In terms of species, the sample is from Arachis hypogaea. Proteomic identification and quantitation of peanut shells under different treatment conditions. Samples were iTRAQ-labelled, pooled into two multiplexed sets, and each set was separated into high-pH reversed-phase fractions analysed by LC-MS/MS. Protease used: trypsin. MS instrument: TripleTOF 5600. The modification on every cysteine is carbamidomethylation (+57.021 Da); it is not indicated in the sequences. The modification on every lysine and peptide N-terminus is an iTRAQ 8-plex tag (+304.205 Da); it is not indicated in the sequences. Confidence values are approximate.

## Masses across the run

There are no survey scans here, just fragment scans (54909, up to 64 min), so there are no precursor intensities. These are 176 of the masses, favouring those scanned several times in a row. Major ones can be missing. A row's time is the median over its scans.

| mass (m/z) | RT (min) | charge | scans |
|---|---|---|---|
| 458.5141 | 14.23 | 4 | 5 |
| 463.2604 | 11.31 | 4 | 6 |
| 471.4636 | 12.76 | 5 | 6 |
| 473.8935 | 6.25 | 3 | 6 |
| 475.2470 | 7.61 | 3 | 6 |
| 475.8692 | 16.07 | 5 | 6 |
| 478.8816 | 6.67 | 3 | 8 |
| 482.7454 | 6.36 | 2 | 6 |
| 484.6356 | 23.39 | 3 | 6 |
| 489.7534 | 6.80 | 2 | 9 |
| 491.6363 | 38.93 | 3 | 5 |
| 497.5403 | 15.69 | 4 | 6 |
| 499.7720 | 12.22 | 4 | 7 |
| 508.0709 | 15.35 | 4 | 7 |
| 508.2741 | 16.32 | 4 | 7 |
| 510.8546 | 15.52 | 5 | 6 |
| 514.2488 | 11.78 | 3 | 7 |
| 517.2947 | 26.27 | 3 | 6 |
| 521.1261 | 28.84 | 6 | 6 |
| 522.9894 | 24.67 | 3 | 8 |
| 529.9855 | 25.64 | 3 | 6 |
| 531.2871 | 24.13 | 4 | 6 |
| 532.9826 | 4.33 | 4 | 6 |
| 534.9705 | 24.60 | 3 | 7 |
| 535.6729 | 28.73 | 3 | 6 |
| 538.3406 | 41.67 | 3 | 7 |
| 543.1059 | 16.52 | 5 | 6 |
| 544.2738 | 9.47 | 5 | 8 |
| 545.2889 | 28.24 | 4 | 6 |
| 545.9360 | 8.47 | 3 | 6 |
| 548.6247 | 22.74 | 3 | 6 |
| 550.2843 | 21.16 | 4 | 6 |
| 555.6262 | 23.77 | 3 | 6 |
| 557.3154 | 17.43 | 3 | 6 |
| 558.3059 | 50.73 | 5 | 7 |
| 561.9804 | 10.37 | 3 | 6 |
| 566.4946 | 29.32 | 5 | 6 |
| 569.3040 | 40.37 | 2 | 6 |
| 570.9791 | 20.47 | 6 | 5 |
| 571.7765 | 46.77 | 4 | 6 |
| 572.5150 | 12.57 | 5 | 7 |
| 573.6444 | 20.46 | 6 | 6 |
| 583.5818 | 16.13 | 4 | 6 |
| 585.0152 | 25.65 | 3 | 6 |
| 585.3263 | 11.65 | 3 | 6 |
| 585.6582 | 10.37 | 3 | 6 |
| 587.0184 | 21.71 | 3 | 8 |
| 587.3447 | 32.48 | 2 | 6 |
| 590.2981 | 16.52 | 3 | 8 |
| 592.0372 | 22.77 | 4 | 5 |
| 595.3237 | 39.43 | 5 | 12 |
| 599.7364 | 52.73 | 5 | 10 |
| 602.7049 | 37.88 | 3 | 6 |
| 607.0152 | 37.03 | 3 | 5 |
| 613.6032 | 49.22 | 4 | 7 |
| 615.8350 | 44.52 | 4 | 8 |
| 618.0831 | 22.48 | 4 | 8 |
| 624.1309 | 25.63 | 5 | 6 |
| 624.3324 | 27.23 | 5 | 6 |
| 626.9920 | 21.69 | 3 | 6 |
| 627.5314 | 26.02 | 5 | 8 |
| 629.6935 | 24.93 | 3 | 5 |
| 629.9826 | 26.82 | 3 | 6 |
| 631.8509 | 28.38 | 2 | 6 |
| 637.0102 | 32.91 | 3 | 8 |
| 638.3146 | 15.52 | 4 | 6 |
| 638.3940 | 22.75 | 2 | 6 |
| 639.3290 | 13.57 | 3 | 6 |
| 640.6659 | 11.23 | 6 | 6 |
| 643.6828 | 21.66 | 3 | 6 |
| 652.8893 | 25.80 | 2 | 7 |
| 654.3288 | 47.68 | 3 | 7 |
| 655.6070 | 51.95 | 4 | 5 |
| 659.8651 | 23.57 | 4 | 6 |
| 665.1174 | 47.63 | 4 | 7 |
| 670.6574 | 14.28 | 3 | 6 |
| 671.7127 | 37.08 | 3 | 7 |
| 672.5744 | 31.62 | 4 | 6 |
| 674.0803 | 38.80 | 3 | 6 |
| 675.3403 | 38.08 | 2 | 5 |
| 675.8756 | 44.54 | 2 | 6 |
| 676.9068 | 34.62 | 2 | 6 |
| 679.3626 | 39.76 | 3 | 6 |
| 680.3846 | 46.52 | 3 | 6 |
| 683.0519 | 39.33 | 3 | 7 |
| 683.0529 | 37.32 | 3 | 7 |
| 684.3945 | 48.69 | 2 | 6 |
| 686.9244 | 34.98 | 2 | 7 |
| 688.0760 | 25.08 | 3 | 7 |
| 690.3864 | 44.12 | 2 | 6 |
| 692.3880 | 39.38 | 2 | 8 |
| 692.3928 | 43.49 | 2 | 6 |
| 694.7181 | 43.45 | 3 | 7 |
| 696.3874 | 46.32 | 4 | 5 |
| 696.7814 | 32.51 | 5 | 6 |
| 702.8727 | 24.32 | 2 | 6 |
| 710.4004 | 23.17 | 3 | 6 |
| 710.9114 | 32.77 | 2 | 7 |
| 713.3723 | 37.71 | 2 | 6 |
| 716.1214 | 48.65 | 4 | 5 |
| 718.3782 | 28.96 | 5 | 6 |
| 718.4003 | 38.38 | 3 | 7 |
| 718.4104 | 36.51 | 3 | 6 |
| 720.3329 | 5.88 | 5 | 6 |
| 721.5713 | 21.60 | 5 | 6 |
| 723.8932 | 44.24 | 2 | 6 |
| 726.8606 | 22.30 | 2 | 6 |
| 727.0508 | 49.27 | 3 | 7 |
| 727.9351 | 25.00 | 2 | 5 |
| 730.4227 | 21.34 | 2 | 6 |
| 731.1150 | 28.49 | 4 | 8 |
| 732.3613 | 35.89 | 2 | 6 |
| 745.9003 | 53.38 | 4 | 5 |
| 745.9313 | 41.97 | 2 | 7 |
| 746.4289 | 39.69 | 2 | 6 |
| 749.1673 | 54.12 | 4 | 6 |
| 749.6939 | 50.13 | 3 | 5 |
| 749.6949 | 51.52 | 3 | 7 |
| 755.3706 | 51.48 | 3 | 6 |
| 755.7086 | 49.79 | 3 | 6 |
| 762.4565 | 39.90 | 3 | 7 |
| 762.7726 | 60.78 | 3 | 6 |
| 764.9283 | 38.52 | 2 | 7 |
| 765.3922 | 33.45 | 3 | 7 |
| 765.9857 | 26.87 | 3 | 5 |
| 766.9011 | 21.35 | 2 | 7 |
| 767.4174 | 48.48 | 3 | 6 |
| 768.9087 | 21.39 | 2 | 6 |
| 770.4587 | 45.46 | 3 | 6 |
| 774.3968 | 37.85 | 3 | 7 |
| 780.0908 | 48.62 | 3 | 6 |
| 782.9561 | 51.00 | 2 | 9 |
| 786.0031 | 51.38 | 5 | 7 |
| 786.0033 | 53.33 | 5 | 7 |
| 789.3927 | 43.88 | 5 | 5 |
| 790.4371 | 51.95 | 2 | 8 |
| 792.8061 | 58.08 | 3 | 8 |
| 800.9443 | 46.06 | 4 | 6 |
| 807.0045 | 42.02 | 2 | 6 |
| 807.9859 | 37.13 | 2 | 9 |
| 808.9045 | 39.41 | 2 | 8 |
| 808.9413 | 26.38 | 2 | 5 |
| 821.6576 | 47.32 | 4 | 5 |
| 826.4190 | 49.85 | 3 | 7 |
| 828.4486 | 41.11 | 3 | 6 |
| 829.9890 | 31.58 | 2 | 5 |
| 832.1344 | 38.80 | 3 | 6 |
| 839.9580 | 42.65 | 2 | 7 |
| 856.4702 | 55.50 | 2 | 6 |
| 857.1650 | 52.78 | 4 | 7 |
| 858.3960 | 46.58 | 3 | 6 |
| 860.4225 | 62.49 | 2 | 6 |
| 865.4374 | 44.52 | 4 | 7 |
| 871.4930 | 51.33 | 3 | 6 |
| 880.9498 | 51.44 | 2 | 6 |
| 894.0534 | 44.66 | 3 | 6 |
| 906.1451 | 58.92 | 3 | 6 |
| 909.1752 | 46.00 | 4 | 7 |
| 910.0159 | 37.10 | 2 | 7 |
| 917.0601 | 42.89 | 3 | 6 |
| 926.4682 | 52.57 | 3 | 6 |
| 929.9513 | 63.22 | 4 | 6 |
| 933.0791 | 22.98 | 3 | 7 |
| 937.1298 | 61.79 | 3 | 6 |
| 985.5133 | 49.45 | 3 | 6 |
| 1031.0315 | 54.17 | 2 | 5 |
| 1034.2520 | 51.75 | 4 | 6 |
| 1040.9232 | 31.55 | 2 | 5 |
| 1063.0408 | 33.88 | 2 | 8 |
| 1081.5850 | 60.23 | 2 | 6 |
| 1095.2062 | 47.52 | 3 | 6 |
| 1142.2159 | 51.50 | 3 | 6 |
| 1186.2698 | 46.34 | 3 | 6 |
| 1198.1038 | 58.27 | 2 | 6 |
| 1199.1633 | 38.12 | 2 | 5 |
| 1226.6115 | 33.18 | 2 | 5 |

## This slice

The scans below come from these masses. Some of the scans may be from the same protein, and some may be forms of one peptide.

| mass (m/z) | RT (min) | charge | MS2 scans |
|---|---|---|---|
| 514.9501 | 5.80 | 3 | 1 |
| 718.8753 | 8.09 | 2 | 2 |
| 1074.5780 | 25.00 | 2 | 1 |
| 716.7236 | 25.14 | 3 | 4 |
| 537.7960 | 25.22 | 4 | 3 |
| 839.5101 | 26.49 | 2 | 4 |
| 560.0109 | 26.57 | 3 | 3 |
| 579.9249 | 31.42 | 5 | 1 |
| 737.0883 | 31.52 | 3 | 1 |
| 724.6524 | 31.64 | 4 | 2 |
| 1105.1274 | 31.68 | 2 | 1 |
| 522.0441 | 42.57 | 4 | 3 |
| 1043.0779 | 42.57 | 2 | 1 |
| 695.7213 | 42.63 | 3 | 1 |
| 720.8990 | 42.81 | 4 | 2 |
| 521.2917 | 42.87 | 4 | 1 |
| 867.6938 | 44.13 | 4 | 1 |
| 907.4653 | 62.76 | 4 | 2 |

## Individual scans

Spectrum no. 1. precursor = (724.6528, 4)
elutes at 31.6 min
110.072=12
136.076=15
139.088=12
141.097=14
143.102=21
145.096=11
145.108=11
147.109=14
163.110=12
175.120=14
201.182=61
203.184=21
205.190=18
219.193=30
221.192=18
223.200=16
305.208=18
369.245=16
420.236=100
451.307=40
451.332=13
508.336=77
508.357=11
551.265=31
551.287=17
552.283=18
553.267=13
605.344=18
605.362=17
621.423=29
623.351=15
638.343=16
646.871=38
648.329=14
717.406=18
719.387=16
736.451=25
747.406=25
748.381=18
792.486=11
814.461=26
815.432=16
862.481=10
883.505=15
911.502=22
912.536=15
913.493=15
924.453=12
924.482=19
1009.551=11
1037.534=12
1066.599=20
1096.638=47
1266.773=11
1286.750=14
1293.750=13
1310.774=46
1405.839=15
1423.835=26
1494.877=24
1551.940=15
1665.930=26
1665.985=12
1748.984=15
Assignments: tag ion at 305.208, y(1) at 451.307, y(2) at 508.336, b(5)++ at 605.362, y(3) at 621.423, b(6)-H2O++ at 646.871, y(4) at 736.451, y(5) at 883.505, y(7)-NH3 at 1066.599, b(4) at 1096.638, b(6)-NH3 at 1293.750, b(6) at 1310.774, b(7)-H2O at 1405.839, b(7) at 1423.835, b(8) at 1494.877, b(9) at 1551.940, b(10) at 1665.985, b(11)-CH4SO at 1748.984
Putative peptide: KTEEITLAGNM(+15.99)LSFDIGK
Reliability: 99%
Source protein: Leucine-rich repeat-containing N-terminal plant-type domain-containing protein (Ahy_A03g010486, A0A445DM99)

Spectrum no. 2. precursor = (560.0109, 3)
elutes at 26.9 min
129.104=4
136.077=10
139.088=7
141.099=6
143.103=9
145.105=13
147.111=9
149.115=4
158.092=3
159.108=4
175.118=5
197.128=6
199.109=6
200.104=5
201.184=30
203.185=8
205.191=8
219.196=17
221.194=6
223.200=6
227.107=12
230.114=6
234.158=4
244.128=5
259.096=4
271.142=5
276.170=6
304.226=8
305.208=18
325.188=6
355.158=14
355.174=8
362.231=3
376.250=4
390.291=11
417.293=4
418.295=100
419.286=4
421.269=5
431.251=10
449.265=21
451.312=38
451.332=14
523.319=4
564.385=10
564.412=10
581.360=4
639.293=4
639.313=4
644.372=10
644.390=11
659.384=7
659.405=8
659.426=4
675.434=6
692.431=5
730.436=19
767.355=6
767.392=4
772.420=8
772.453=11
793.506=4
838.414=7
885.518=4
Assignments: int. PEQ at 355.158, b(1) at 418.295, y(1) at 451.312, y(2) at 564.412, b(3) at 644.390, y(3)-NH3 at 675.434, b(4) at 772.453, y(4) at 793.506, b(5) at 885.518
Putative peptide: LPEQLTQLK
Reliability: 99%
Source protein: Leucine-rich repeat-containing N-terminal plant-type domain-containing protein (Ahy_A03g010486, A0A445DM99)

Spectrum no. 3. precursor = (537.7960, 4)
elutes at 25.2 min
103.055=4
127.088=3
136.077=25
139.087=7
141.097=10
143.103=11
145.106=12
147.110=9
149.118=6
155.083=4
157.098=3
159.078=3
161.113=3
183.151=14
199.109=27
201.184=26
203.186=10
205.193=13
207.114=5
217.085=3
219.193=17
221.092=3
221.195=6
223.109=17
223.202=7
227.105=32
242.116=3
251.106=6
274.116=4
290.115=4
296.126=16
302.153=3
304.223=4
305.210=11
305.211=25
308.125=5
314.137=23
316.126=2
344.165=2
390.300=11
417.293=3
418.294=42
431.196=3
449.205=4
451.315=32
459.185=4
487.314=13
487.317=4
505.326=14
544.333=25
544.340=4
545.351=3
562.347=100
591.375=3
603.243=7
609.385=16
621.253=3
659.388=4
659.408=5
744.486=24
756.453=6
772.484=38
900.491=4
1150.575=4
Assignments: immonium Y at 136.077, tag ion at 305.211, int. SYG at 308.125, a(1) at 390.300, b(1) at 418.294, y(1) at 451.315, b(2)-H2O at 487.317, b(2) at 505.326, b(3)-H2O at 544.340, b(3) at 562.347, y(3)-H2O at 591.375, y(3) at 609.385, int. PESYGS at 621.253, a(5) at 744.486, y(4) at 756.453, b(5) at 772.484
Putative peptide: ISGPIPESYGSFASK
Reliability: 99%
Source protein: Leucine-rich repeat-containing N-terminal plant-type domain-containing protein (Ahy_A03g010486, A0A445DM99)

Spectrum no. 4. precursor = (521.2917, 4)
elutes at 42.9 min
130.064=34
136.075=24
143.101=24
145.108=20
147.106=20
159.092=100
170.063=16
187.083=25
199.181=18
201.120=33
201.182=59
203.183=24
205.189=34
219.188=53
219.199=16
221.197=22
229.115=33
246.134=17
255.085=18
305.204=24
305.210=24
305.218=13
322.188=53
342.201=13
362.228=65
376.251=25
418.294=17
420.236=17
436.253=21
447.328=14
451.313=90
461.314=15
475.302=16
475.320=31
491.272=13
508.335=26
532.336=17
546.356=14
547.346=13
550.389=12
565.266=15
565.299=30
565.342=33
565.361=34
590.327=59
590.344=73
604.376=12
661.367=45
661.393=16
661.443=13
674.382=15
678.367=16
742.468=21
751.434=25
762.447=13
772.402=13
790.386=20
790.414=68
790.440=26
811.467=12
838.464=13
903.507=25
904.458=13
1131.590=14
Assignments: immonium W at 159.092, tag ion at 305.210, int. LLD at 342.201, b(1) at 362.228, a(2) at 447.328, y(1) at 451.313, b(2) at 475.320, y(2)-H2O at 547.346, y(2) at 565.361, y(7)++ at 590.327, b(3) at 590.344, b(4) at 661.393, y(3) at 751.434, b(5)-H2O at 772.402, b(5) at 790.414, y(4) at 838.464, b(6) at 903.507
Putative peptide: GLDAELLDLSWNK
Reliability: 99%
Source protein: Leucine-rich repeat-containing N-terminal plant-type domain-containing protein (Ahy_A03g010486, A0A445DM99)

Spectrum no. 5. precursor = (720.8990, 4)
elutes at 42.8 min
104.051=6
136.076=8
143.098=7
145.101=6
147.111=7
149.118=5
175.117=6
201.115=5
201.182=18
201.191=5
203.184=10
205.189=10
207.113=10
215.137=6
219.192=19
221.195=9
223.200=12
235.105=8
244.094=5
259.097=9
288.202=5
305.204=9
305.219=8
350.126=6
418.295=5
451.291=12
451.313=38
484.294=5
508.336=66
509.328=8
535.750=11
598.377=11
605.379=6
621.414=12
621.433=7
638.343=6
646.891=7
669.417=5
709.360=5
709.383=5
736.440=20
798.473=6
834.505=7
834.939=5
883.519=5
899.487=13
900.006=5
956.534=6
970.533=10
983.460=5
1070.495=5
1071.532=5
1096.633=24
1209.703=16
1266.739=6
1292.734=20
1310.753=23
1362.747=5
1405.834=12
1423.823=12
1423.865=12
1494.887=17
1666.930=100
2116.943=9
Against scan 1, the neutral mass is about 15.02 Da lighter. Recurring here: that scan's b(6), b(7), b(8), y(1), y(2), y(3), y(4) and y(5).
Assignments: immonium M at 104.051, int. SF-CO at 207.113, int. IT at 215.137, int. SF at 235.105, y(1) at 451.313, b(3)++ at 484.294, y(2) at 508.336, b(5)++ at 605.379, y(3) at 621.433, b(6)-H2O++ at 646.891, y(4) at 736.440, y(5) at 883.519, b(11)++ at 899.487, y(6) at 970.533, b(4) at 1096.633, b(5) at 1209.703, b(6)-H2O at 1292.734, b(6) at 1310.753, b(7)-H2O at 1405.834, b(7) at 1423.865, b(8) at 1494.887, b(10) at 1666.930
Putative peptide: KTEEITLAGN(+0.98)MLSFDIGK
Reliability: 95%
Source protein: Leucine-rich repeat-containing N-terminal plant-type domain-containing protein (Ahy_A03g010486, A0A445DM99)

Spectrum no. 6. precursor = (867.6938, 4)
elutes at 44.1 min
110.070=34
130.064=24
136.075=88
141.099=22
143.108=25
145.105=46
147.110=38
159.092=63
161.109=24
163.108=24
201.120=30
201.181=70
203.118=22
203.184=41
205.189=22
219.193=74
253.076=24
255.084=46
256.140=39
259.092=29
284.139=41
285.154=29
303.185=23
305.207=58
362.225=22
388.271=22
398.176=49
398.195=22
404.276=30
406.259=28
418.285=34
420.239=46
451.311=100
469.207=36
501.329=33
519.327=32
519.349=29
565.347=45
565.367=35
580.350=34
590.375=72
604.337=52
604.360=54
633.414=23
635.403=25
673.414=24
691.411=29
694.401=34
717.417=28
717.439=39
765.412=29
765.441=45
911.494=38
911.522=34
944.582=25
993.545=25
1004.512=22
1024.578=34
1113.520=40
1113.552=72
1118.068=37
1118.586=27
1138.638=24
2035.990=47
Assignments: immonium H at 110.070, immonium Y at 136.075, immonium W at 159.092, int. GIN at 285.154, b(1) at 406.259, y(1) at 451.311, b(2)-H2O at 501.329, b(2) at 519.349, y(2) at 565.367, b(3) at 590.375, b(4)-H2O at 673.414, y(3) at 694.401, y(4) at 765.441, b(6) at 911.522, b(7) at 1024.578, b(18)++ at 1118.068, y(7)-H2O at 1118.586, b(8) at 1138.638
Putative peptide: TLATYGINAVCTHLGCVVPWNAAENK
Reliability: 90%
Source protein: plastoquinol--plastocyanin reductase (Ahy_A03g015418, A0A445E0E4)

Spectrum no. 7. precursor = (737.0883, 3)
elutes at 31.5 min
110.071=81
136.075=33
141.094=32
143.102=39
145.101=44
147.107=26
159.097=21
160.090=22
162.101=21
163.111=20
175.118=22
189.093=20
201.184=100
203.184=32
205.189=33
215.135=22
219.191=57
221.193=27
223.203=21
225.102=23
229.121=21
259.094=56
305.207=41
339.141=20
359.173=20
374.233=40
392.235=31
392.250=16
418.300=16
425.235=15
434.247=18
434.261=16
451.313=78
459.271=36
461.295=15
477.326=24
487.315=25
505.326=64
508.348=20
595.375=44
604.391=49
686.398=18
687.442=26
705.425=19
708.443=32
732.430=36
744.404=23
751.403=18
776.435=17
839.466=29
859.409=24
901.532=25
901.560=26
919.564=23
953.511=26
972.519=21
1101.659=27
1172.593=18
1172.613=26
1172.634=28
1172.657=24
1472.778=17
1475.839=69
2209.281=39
Assignments: immonium H at 110.071, int. SHN at 339.141, int. NML at 359.173, b(1) at 392.250, y(1) at 451.313, a(2) at 477.326, b(2)-H2O at 487.315, b(2) at 505.326, y(2) at 508.348, y(3) at 595.375, b(3) at 604.391, b(4)-H2O at 687.442, y(4) at 708.443, y(11)-NH3++ at 744.404, b(11)++ at 751.403, b(6)-H2O at 901.560, b(6) at 919.564, b(8)-H2O at 1101.659
Putative peptide: SLVTLTLSHNMLSGK
Reliability: 99%
Source protein: Leucine-rich repeat-containing N-terminal plant-type domain-containing protein (Ahy_A03g010486, A0A445DM99)

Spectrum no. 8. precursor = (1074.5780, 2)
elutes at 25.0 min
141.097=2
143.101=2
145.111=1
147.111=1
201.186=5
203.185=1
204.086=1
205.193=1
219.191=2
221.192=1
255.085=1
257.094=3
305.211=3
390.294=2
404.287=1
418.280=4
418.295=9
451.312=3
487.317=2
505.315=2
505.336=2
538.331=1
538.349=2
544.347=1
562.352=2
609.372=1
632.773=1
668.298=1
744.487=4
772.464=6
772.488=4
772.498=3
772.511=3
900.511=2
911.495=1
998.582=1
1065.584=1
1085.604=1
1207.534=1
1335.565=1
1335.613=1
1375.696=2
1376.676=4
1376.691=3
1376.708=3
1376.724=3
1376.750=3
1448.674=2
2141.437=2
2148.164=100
Same neutral mass as scan 3, in a different charge state and at about the same time. The peaks in common include scan 3's b(1), b(2), b(3), b(5) and y(1).
Assignments: tag ion at 305.211, a(1) at 390.294, b(1) at 418.295, y(1) at 451.312, b(2)-H2O at 487.317, b(2) at 505.336, y(2) at 538.349, b(3)-H2O at 544.347, b(3) at 562.352, b(5) at 772.488, y(6) at 900.511, b(7) at 998.582, p-H2O++ at 1065.584, b(8) at 1085.604, y(10) at 1376.708
Putative peptide: ISGPIPESYGSFASK
Reliability: 99%
Source protein: Leucine-rich repeat-containing N-terminal plant-type domain-containing protein (Ahy_A03g010486, A0A445DM99)

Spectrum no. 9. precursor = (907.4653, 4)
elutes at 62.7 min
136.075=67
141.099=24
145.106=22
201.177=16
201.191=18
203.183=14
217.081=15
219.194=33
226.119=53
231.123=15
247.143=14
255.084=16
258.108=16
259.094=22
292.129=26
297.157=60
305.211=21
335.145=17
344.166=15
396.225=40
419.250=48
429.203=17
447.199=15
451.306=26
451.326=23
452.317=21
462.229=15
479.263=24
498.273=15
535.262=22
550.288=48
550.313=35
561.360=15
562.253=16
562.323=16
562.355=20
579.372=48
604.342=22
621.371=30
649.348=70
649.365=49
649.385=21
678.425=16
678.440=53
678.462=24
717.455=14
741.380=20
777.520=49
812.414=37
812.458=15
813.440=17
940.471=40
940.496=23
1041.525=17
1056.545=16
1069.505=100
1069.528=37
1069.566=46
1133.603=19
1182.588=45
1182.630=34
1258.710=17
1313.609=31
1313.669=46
Assignments: immonium Y at 136.075, int. PQA at 297.157, tag ion at 305.211, int. PQAV at 396.225, b(1) at 419.250, y(1) at 451.326, b(2) at 550.288, y(2)-NH3 at 562.355, y(2) at 579.372, a(3) at 621.371, b(3) at 649.365, y(3) at 678.440, y(4) at 777.520, b(4) at 812.414, b(5) at 940.496, b(6) at 1069.528, b(7) at 1182.630, y(8) at 1258.710, b(8) at 1313.669
Putative peptide: NMVYQEIMPQAVTLMTDVFGNYVVQK
Reliability: 99%
Source protein: PUM-HD domain-containing protein (Ahy_A08g039146, A0A445BVE3)

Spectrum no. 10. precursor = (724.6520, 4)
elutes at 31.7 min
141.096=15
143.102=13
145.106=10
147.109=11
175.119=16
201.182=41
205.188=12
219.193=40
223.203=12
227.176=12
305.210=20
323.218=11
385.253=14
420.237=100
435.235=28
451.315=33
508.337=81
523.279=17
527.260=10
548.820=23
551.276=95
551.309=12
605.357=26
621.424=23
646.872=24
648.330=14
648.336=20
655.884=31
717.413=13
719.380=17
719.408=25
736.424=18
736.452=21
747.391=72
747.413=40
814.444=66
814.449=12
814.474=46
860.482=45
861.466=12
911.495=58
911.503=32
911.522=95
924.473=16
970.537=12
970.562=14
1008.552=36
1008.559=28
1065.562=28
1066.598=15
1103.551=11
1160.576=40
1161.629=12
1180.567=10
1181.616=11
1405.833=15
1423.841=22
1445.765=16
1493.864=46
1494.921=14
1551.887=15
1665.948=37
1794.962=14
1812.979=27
Same precursor as scan 1 and at about the same time. The peaks in common include that scan's b(5)++, b(7), y(1), y(2), y(3) and y(4).
Assignments: tag ion at 305.210, y(1) at 451.315, y(2) at 508.337, b(4)++ at 548.820, b(5)++ at 605.357, y(3) at 621.424, b(6)-H2O++ at 646.872, b(6)++ at 655.884, y(4)-NH3 at 719.408, y(4) at 736.452, y(6) at 970.562, y(7)-NH3 at 1066.598, b(7)-H2O at 1405.833, b(7) at 1423.841, b(8) at 1494.921, b(9) at 1551.887, b(10) at 1665.948, b(11)-H2O at 1794.962, b(11) at 1812.979
Putative peptide: KTEEITLAGNM(+15.99)LSFDIGK
Reliability: 99%
Source protein: Leucine-rich repeat-containing N-terminal plant-type domain-containing protein (Ahy_A03g010486, A0A445DM99)

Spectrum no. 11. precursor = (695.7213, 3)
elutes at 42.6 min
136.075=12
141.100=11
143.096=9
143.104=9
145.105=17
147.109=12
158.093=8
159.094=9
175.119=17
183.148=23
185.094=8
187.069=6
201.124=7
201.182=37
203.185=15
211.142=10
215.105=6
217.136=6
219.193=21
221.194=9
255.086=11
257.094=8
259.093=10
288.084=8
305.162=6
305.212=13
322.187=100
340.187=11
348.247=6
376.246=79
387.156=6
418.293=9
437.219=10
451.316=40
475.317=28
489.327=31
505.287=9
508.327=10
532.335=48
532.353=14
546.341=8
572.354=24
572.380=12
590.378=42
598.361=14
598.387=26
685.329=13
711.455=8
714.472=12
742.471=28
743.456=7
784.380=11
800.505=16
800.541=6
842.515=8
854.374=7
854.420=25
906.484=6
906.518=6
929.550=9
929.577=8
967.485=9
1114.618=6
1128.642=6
Assignments: tag ion at 305.212, int. PLE at 340.187, a(1) at 348.247, b(1) at 376.246, y(1) at 451.316, b(2) at 489.327, b(3)-H2O at 572.380, b(3) at 590.378, y(2) at 598.387, y(3) at 711.455, b(5) at 800.505, y(4) at 842.515, b(6) at 929.550, b(8) at 1114.618
Putative peptide: ALTPLEQGEMLFK
Reliability: 99%
Source protein: Divinyl chlorophyllide a 8-vinyl-reductase, chloroplastic (Ahy_A10g047590, A0A445B319)

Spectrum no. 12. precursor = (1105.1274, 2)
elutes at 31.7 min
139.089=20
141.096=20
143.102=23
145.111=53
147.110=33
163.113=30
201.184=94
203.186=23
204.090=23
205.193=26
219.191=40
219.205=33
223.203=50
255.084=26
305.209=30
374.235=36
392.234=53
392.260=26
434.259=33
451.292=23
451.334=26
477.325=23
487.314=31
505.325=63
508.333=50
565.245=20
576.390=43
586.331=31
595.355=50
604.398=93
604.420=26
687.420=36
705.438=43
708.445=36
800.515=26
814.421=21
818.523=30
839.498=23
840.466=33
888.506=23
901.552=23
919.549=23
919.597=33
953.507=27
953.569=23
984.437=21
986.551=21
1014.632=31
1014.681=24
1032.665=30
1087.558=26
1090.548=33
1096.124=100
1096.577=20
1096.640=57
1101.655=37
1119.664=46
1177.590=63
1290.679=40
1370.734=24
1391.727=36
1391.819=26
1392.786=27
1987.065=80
Same neutral mass as scan 7, at another charge and at about the same time. Recurring here: scan 7's b(2), b(3) and y(4).
Assignments: tag ion at 305.209, a(2) at 477.325, b(2)-H2O at 487.314, b(2) at 505.325, y(2) at 508.333, a(3) at 576.390, b(3) at 604.398, b(4)-H2O at 687.420, b(4) at 705.438, y(4) at 708.445, b(5)-H2O at 800.515, b(5) at 818.523, y(5) at 839.498, b(6)-H2O at 901.552, b(7)-H2O at 1014.632, b(7) at 1032.665, p-H2O++ at 1096.124, p-NH3++ at 1096.640, b(8)-H2O at 1101.655, b(8) at 1119.664, y(10) at 1391.727
Putative peptide: SLVTLTLSHNMLSGK
Reliability: 99%
Source protein: Leucine-rich repeat-containing N-terminal plant-type domain-containing protein (Ahy_A03g010486, A0A445DM99)

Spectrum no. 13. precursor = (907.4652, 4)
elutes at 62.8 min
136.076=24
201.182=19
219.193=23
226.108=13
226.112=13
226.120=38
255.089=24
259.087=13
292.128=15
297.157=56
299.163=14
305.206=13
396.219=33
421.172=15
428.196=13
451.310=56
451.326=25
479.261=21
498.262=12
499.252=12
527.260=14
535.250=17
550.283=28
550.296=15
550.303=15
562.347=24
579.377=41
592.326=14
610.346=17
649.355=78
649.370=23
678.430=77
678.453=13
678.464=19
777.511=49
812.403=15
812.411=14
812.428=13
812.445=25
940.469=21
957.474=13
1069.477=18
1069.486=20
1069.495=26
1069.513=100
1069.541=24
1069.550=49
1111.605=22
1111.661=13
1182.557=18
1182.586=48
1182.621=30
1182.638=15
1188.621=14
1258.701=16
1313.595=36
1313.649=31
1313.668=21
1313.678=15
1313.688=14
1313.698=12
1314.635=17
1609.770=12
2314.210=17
The same precursor as scan 9 and at about the same time. The peaks in common include that scan's b(6), b(7), b(8), y(1), y(2), y(3), y(4) and y(8).
Assignments: immonium Y at 136.076, int. PQA at 297.157, int. YQE at 421.172, int. MPQA at 428.196, y(1) at 451.326, b(2) at 550.296, y(2)-NH3 at 562.347, y(2) at 579.377, b(3) at 649.370, y(3) at 678.453, y(4) at 777.511, b(4) at 812.428, b(5) at 940.469, b(6) at 1069.541, y(7) at 1111.661, b(7) at 1182.621, y(8) at 1258.701, b(8) at 1313.649, b(11) at 1609.770, y(18) at 2314.210
Putative peptide: NMVYQEIMPQAVTLMTDVFGNYVVQK
Reliability: 99%
Source protein: PUM-HD domain-containing protein (Ahy_A08g039146, A0A445BVE3)

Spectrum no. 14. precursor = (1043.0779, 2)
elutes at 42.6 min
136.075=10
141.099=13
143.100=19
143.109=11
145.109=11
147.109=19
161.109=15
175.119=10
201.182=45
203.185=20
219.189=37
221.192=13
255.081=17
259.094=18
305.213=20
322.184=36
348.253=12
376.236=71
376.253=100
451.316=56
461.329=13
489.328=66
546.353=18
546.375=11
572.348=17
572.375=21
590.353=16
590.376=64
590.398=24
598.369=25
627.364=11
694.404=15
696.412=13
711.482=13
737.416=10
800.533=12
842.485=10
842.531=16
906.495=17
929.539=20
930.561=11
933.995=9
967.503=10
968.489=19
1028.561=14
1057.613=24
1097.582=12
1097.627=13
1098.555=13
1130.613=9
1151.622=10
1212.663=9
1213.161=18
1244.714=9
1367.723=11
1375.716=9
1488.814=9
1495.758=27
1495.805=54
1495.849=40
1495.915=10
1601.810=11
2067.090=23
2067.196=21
The same neutral mass as scan 11, in a different charge state and at about the same time. The peaks in common include scan 11's b(1), b(2), b(3), b(6) and y(1).
Assignments: tag ion at 305.213, a(1) at 348.253, b(1) at 376.253, y(1) at 451.316, a(2) at 461.329, b(2) at 489.328, b(3)-H2O at 572.375, b(3) at 590.376, y(3) at 711.482, b(5) at 800.533, b(6) at 929.539, y(6) at 1028.561, b(7) at 1057.613, b(8)-NH3 at 1097.627, y(10) at 1495.805
Putative peptide: ALTPLEQGEMLFK
Reliability: 99%
Source protein: Divinyl chlorophyllide a 8-vinyl-reductase, chloroplastic (Ahy_A10g047590, A0A445B319)

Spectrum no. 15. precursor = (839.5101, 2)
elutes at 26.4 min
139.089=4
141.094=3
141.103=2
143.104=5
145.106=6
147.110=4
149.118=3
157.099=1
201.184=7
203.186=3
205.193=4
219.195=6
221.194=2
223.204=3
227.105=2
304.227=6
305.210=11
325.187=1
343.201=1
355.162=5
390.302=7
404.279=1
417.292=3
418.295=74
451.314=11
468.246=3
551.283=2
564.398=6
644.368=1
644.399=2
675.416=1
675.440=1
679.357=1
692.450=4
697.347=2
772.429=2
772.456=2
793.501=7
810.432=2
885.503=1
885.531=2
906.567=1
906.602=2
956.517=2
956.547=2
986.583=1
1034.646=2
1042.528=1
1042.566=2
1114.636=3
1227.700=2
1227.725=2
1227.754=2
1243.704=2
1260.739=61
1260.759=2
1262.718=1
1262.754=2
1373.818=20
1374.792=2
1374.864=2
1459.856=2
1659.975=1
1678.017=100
The same neutral mass as scan 2, at another charge. Recurring here: that scan's b(1), b(3), b(4), b(5), y(1), y(2) and y(4).
Assignments: tag ion at 305.210, int. PEQ at 355.162, a(1) at 390.302, b(1) at 418.295, y(1) at 451.314, int. PEQL at 468.246, y(2) at 564.398, b(3) at 644.399, y(3)-NH3 at 675.440, y(3) at 692.450, int. PEQLTQ at 697.347, b(4) at 772.456, y(4) at 793.501, b(5) at 885.531, y(5) at 906.602, b(6) at 986.583, y(6) at 1034.646, b(7) at 1114.636, b(8) at 1227.725, y(8)-NH3 at 1243.704, y(8) at 1260.739
Putative peptide: LPEQLTQLK
Reliability: 99%
Source protein: Leucine-rich repeat-containing N-terminal plant-type domain-containing protein (Ahy_A03g010486, A0A445DM99)

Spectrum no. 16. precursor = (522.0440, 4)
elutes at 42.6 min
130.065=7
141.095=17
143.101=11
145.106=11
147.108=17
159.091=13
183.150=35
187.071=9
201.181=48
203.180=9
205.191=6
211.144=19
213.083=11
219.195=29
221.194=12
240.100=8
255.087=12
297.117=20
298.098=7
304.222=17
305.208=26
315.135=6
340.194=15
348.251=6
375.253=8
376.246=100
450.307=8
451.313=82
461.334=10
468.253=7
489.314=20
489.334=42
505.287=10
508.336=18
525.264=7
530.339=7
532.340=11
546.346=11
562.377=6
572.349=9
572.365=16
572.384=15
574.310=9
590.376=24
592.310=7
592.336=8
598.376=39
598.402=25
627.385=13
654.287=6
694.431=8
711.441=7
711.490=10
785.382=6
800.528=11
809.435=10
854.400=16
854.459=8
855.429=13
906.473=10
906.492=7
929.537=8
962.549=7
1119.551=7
The same neutral mass as scan 11, in a different charge state and at about the same time. Recurring here: that scan's b(1), b(2), b(3), b(6), y(1) and y(2).
Assignments: tag ion at 305.208, a(1) at 348.251, b(1) at 376.246, y(1) at 451.313, a(2) at 461.334, b(2) at 489.334, int. PLEQG at 525.264, a(3) at 562.377, b(3)-H2O at 572.365, b(3) at 590.376, y(2) at 598.376, y(3)-NH3 at 694.431, b(5) at 800.528, b(6) at 929.537
Putative peptide: ALTPLEQGEMLFK
Reliability: 99%
Source protein: Divinyl chlorophyllide a 8-vinyl-reductase, chloroplastic (Ahy_A10g047590, A0A445B319)

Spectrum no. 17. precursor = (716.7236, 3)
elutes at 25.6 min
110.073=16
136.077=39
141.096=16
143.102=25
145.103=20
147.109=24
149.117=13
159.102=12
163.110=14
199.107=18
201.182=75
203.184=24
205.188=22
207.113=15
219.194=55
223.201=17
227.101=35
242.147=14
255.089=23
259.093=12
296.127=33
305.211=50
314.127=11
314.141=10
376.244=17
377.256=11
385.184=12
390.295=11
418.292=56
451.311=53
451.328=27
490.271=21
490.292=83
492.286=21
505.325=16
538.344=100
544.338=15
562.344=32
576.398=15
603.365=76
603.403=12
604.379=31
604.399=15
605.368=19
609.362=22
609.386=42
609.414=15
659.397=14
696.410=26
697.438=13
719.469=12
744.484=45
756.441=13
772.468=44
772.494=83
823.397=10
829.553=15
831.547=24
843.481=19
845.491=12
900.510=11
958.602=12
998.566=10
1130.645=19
The same neutral mass as scan 3, at another charge and at about the same time. Shared peaks include that scan's b(1), b(2), b(3), b(5), y(1), y(3) and y(4).
Assignments: immonium Y at 136.077, tag ion at 305.211, a(1) at 390.295, b(1) at 418.292, y(1) at 451.311, b(2) at 505.325, y(2) at 538.344, b(3)-H2O at 544.338, b(3) at 562.344, y(3) at 609.386, b(4) at 659.397, a(5) at 744.484, y(4) at 756.441, b(5) at 772.494, y(5) at 843.481, y(6) at 900.510, b(7) at 998.566
Putative peptide: ISGPIPESYGSFASK
Reliability: 99%
Source protein: Leucine-rich repeat-containing N-terminal plant-type domain-containing protein (Ahy_A03g010486, A0A445DM99)

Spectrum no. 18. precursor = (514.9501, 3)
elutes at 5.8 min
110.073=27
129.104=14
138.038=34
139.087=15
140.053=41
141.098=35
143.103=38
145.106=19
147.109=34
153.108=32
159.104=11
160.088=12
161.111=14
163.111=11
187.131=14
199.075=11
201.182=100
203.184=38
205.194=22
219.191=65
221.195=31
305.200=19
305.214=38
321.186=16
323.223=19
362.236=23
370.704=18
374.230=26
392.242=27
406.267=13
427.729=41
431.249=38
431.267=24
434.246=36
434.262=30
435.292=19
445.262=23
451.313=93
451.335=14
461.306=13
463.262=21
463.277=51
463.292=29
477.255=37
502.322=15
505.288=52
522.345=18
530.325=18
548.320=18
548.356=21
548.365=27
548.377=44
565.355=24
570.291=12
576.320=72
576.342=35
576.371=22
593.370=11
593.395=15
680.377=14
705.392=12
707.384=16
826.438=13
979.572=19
Assignments: b(1) at 392.242, a(2) at 435.292, b(2)-H2O at 445.262, y(1) at 451.313, b(2) at 463.277, y(2)-NH3 at 548.320, a(3) at 548.365, y(2) at 565.355, y(8)++ at 576.320, b(3) at 576.371, y(3) at 680.377, b(4) at 705.392
Putative peptide: SAIESADNK
Reliability: 99%
Source protein: Nucleolar protein 56 (Ahy_B05g075329, A0A444Z111)

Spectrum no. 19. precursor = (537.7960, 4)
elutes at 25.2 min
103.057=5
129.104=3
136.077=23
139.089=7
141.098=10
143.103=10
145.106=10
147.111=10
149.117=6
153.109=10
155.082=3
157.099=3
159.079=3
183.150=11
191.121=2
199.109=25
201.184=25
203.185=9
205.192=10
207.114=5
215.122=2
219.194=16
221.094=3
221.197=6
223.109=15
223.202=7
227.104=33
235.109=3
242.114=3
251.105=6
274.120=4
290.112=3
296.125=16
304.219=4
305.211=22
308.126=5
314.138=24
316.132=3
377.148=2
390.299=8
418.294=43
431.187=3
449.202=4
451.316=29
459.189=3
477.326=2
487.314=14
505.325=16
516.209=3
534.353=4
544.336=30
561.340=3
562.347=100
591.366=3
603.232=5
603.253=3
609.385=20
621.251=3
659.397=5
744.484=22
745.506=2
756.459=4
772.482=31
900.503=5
The same precursor as scan 3 and at about the same time. Recurring here: scan 3's b(1), b(2), b(3), b(5), y(1), y(3) and y(4).
Assignments: immonium Y at 136.077, int. GP at 155.082, int. SF at 235.109, int. SGP at 242.114, tag ion at 305.211, a(1) at 390.299, b(1) at 418.294, y(1) at 451.316, a(2) at 477.326, b(2)-H2O at 487.314, b(2) at 505.325, a(3) at 534.353, b(3)-H2O at 544.336, b(3) at 562.347, y(3)-H2O at 591.366, y(3) at 609.385, int. PESYGS at 621.251, b(4) at 659.397, a(5) at 744.484, y(4) at 756.459, b(5) at 772.482, y(6) at 900.503
Putative peptide: ISGPIPESYGSFASK
Reliability: 99%
Source protein: Leucine-rich repeat-containing N-terminal plant-type domain-containing protein (Ahy_A03g010486, A0A445DM99)

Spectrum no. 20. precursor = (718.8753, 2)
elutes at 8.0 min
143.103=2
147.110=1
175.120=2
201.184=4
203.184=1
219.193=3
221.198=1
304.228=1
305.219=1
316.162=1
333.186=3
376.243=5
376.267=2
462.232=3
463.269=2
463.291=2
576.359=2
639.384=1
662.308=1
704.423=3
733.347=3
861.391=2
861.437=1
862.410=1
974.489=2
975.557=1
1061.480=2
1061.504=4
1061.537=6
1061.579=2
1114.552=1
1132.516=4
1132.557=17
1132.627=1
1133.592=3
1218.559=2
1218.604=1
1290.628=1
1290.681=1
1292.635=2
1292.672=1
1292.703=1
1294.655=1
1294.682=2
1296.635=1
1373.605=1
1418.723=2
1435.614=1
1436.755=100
Assignments: y(1) at 175.120, y(3)-NH3 at 316.162, y(3) at 333.186, b(1) at 376.243, y(4) at 462.232, b(3) at 576.359, y(6) at 662.308, b(4) at 704.423, y(7) at 733.347, y(8) at 861.391, y(9) at 974.489, b(7) at 975.557, y(10) at 1061.537, p at 1436.755
Putative peptide: ASLQAAEETGR
Reliability: 99%
Source protein: Protein arginine N-methyltransferase (Ahy_B08g089626, A0A444XYC2)

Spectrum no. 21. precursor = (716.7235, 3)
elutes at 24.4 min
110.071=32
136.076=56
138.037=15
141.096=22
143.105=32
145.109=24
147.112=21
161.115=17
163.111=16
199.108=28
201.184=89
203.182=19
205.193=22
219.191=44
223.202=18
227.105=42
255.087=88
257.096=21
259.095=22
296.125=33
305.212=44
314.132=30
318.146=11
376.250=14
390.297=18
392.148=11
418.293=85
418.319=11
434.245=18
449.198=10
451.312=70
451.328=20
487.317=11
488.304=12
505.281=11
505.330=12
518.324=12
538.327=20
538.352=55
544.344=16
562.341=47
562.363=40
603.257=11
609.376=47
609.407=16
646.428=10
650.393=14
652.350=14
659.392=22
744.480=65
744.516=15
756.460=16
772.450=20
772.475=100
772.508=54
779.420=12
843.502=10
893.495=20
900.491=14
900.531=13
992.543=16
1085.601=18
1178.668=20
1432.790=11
Same precursor as scan 17. Recurring here: that scan's b(1), b(2), b(3), b(4), y(1), y(2), y(3) and y(6).
Assignments: immonium Y at 136.076, int. PES at 314.132, a(1) at 390.297, b(1) at 418.293, y(1) at 451.312, b(2)-H2O at 487.317, b(2) at 505.330, y(2) at 538.352, b(3)-H2O at 544.344, b(3) at 562.341, y(3) at 609.376, b(4) at 659.392, a(5) at 744.480, y(4) at 756.460, b(5) at 772.475, y(5) at 843.502, y(6) at 900.491, b(8) at 1085.601
Putative peptide: ISGPIPESYGSFASK
Reliability: 99%
Source protein: Leucine-rich repeat-containing N-terminal plant-type domain-containing protein (Ahy_A03g010486, A0A445DM99)

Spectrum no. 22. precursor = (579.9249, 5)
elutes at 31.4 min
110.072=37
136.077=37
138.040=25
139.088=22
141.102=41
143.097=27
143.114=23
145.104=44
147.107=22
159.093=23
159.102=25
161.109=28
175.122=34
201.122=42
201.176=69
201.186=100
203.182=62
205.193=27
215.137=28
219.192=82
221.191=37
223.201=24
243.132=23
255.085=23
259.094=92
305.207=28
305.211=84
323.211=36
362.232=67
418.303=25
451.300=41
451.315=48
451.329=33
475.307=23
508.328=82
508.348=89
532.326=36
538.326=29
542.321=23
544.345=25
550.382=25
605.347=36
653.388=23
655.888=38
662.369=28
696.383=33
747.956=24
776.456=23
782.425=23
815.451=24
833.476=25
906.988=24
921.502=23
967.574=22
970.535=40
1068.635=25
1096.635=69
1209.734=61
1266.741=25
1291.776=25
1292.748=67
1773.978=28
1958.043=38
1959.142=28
The same neutral mass as scan 1, in a different charge state and at about the same time. Recurring here: that scan's b(4), y(1) and y(2).
Assignments: tag ion at 305.211, y(1) at 451.315, b(3)-H2O++ at 475.307, y(2) at 508.348, y(7)++ at 542.321, b(6)++ at 655.888, b(8)++ at 747.956, b(9)++ at 776.456, b(10)++ at 833.476, b(11)++ at 906.988, y(6) at 970.535, b(4) at 1096.635, b(5) at 1209.734, b(6)-H2O at 1292.748
Putative peptide: KTEEITLAGNM(+15.99)LSFDIGK
Reliability: 99%
Source protein: Leucine-rich repeat-containing N-terminal plant-type domain-containing protein (Ahy_A03g010486, A0A445DM99)

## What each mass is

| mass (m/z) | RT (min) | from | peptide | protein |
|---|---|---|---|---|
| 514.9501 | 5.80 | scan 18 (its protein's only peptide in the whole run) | SAIESADNK | Nucleolar protein 56 (A0A444Z111) (rests on one peptide) |
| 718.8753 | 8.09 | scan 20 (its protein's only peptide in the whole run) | ASLQAAEETGR | Protein arginine N-methyltransferase (A0A444XYC2) (rests on one peptide) |
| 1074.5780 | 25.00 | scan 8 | ISGPIPESYGSFASK | Leucine-rich repeat-containing N-terminal plant-type domain-containing protein (A0A445DM99) |
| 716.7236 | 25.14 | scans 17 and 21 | ISGPIPESYGSFASK | Leucine-rich repeat-containing N-terminal plant-type domain-containing protein (A0A445DM99) |
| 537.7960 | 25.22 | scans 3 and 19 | ISGPIPESYGSFASK | Leucine-rich repeat-containing N-terminal plant-type domain-containing protein (A0A445DM99) |
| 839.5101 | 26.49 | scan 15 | LPEQLTQLK | Leucine-rich repeat-containing N-terminal plant-type domain-containing protein (A0A445DM99) |
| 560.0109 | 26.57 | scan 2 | LPEQLTQLK | Leucine-rich repeat-containing N-terminal plant-type domain-containing protein (A0A445DM99) |
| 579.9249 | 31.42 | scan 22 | KTEEITLAGNM(+15.99)LSFDIGK | Leucine-rich repeat-containing N-terminal plant-type domain-containing protein (A0A445DM99) |
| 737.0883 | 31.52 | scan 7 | SLVTLTLSHNMLSGK | Leucine-rich repeat-containing N-terminal plant-type domain-containing protein (A0A445DM99) |
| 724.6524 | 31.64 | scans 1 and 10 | KTEEITLAGNM(+15.99)LSFDIGK | Leucine-rich repeat-containing N-terminal plant-type domain-containing protein (A0A445DM99) |
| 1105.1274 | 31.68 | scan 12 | SLVTLTLSHNMLSGK | Leucine-rich repeat-containing N-terminal plant-type domain-containing protein (A0A445DM99) |
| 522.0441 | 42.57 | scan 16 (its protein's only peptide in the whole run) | ALTPLEQGEMLFK | Divinyl chlorophyllide a 8-vinyl-reductase, chloroplastic (A0A445B319) (rests on one peptide) |
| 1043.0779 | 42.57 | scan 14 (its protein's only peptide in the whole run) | ALTPLEQGEMLFK | Divinyl chlorophyllide a 8-vinyl-reductase, chloroplastic (A0A445B319) (rests on one peptide) |
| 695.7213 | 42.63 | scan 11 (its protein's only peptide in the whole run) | ALTPLEQGEMLFK | Divinyl chlorophyllide a 8-vinyl-reductase, chloroplastic (A0A445B319) (rests on one peptide) |
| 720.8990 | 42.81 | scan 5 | KTEEITLAGN(+0.98)MLSFDIGK | Leucine-rich repeat-containing N-terminal plant-type domain-containing protein (A0A445DM99) |
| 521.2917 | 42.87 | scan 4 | GLDAELLDLSWNK | Leucine-rich repeat-containing N-terminal plant-type domain-containing protein (A0A445DM99) |
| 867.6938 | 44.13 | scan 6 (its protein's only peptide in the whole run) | TLATYGINAVCTHLGCVVPWNAAENK | plastoquinol--plastocyanin reductase (A0A445E0E4) (rests on one peptide) |
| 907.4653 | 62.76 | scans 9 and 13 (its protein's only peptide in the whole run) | NMVYQEIMPQAVTLMTDVFGNYVVQK | PUM-HD domain-containing protein (A0A445BVE3) (rests on one peptide) |

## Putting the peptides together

- Scans 1, 2, 3, 4, 5, 7, 8, 10, 12, 15, 17, 19, 21 and 22: 5 peptides of Leucine-rich repeat-containing N-terminal plant-type domain-containing protein (Ahy_A03g010486, A0A445DM99). These scans cover residues 186-215, 222-234, 248-265 and 286-294 of its 342 residues.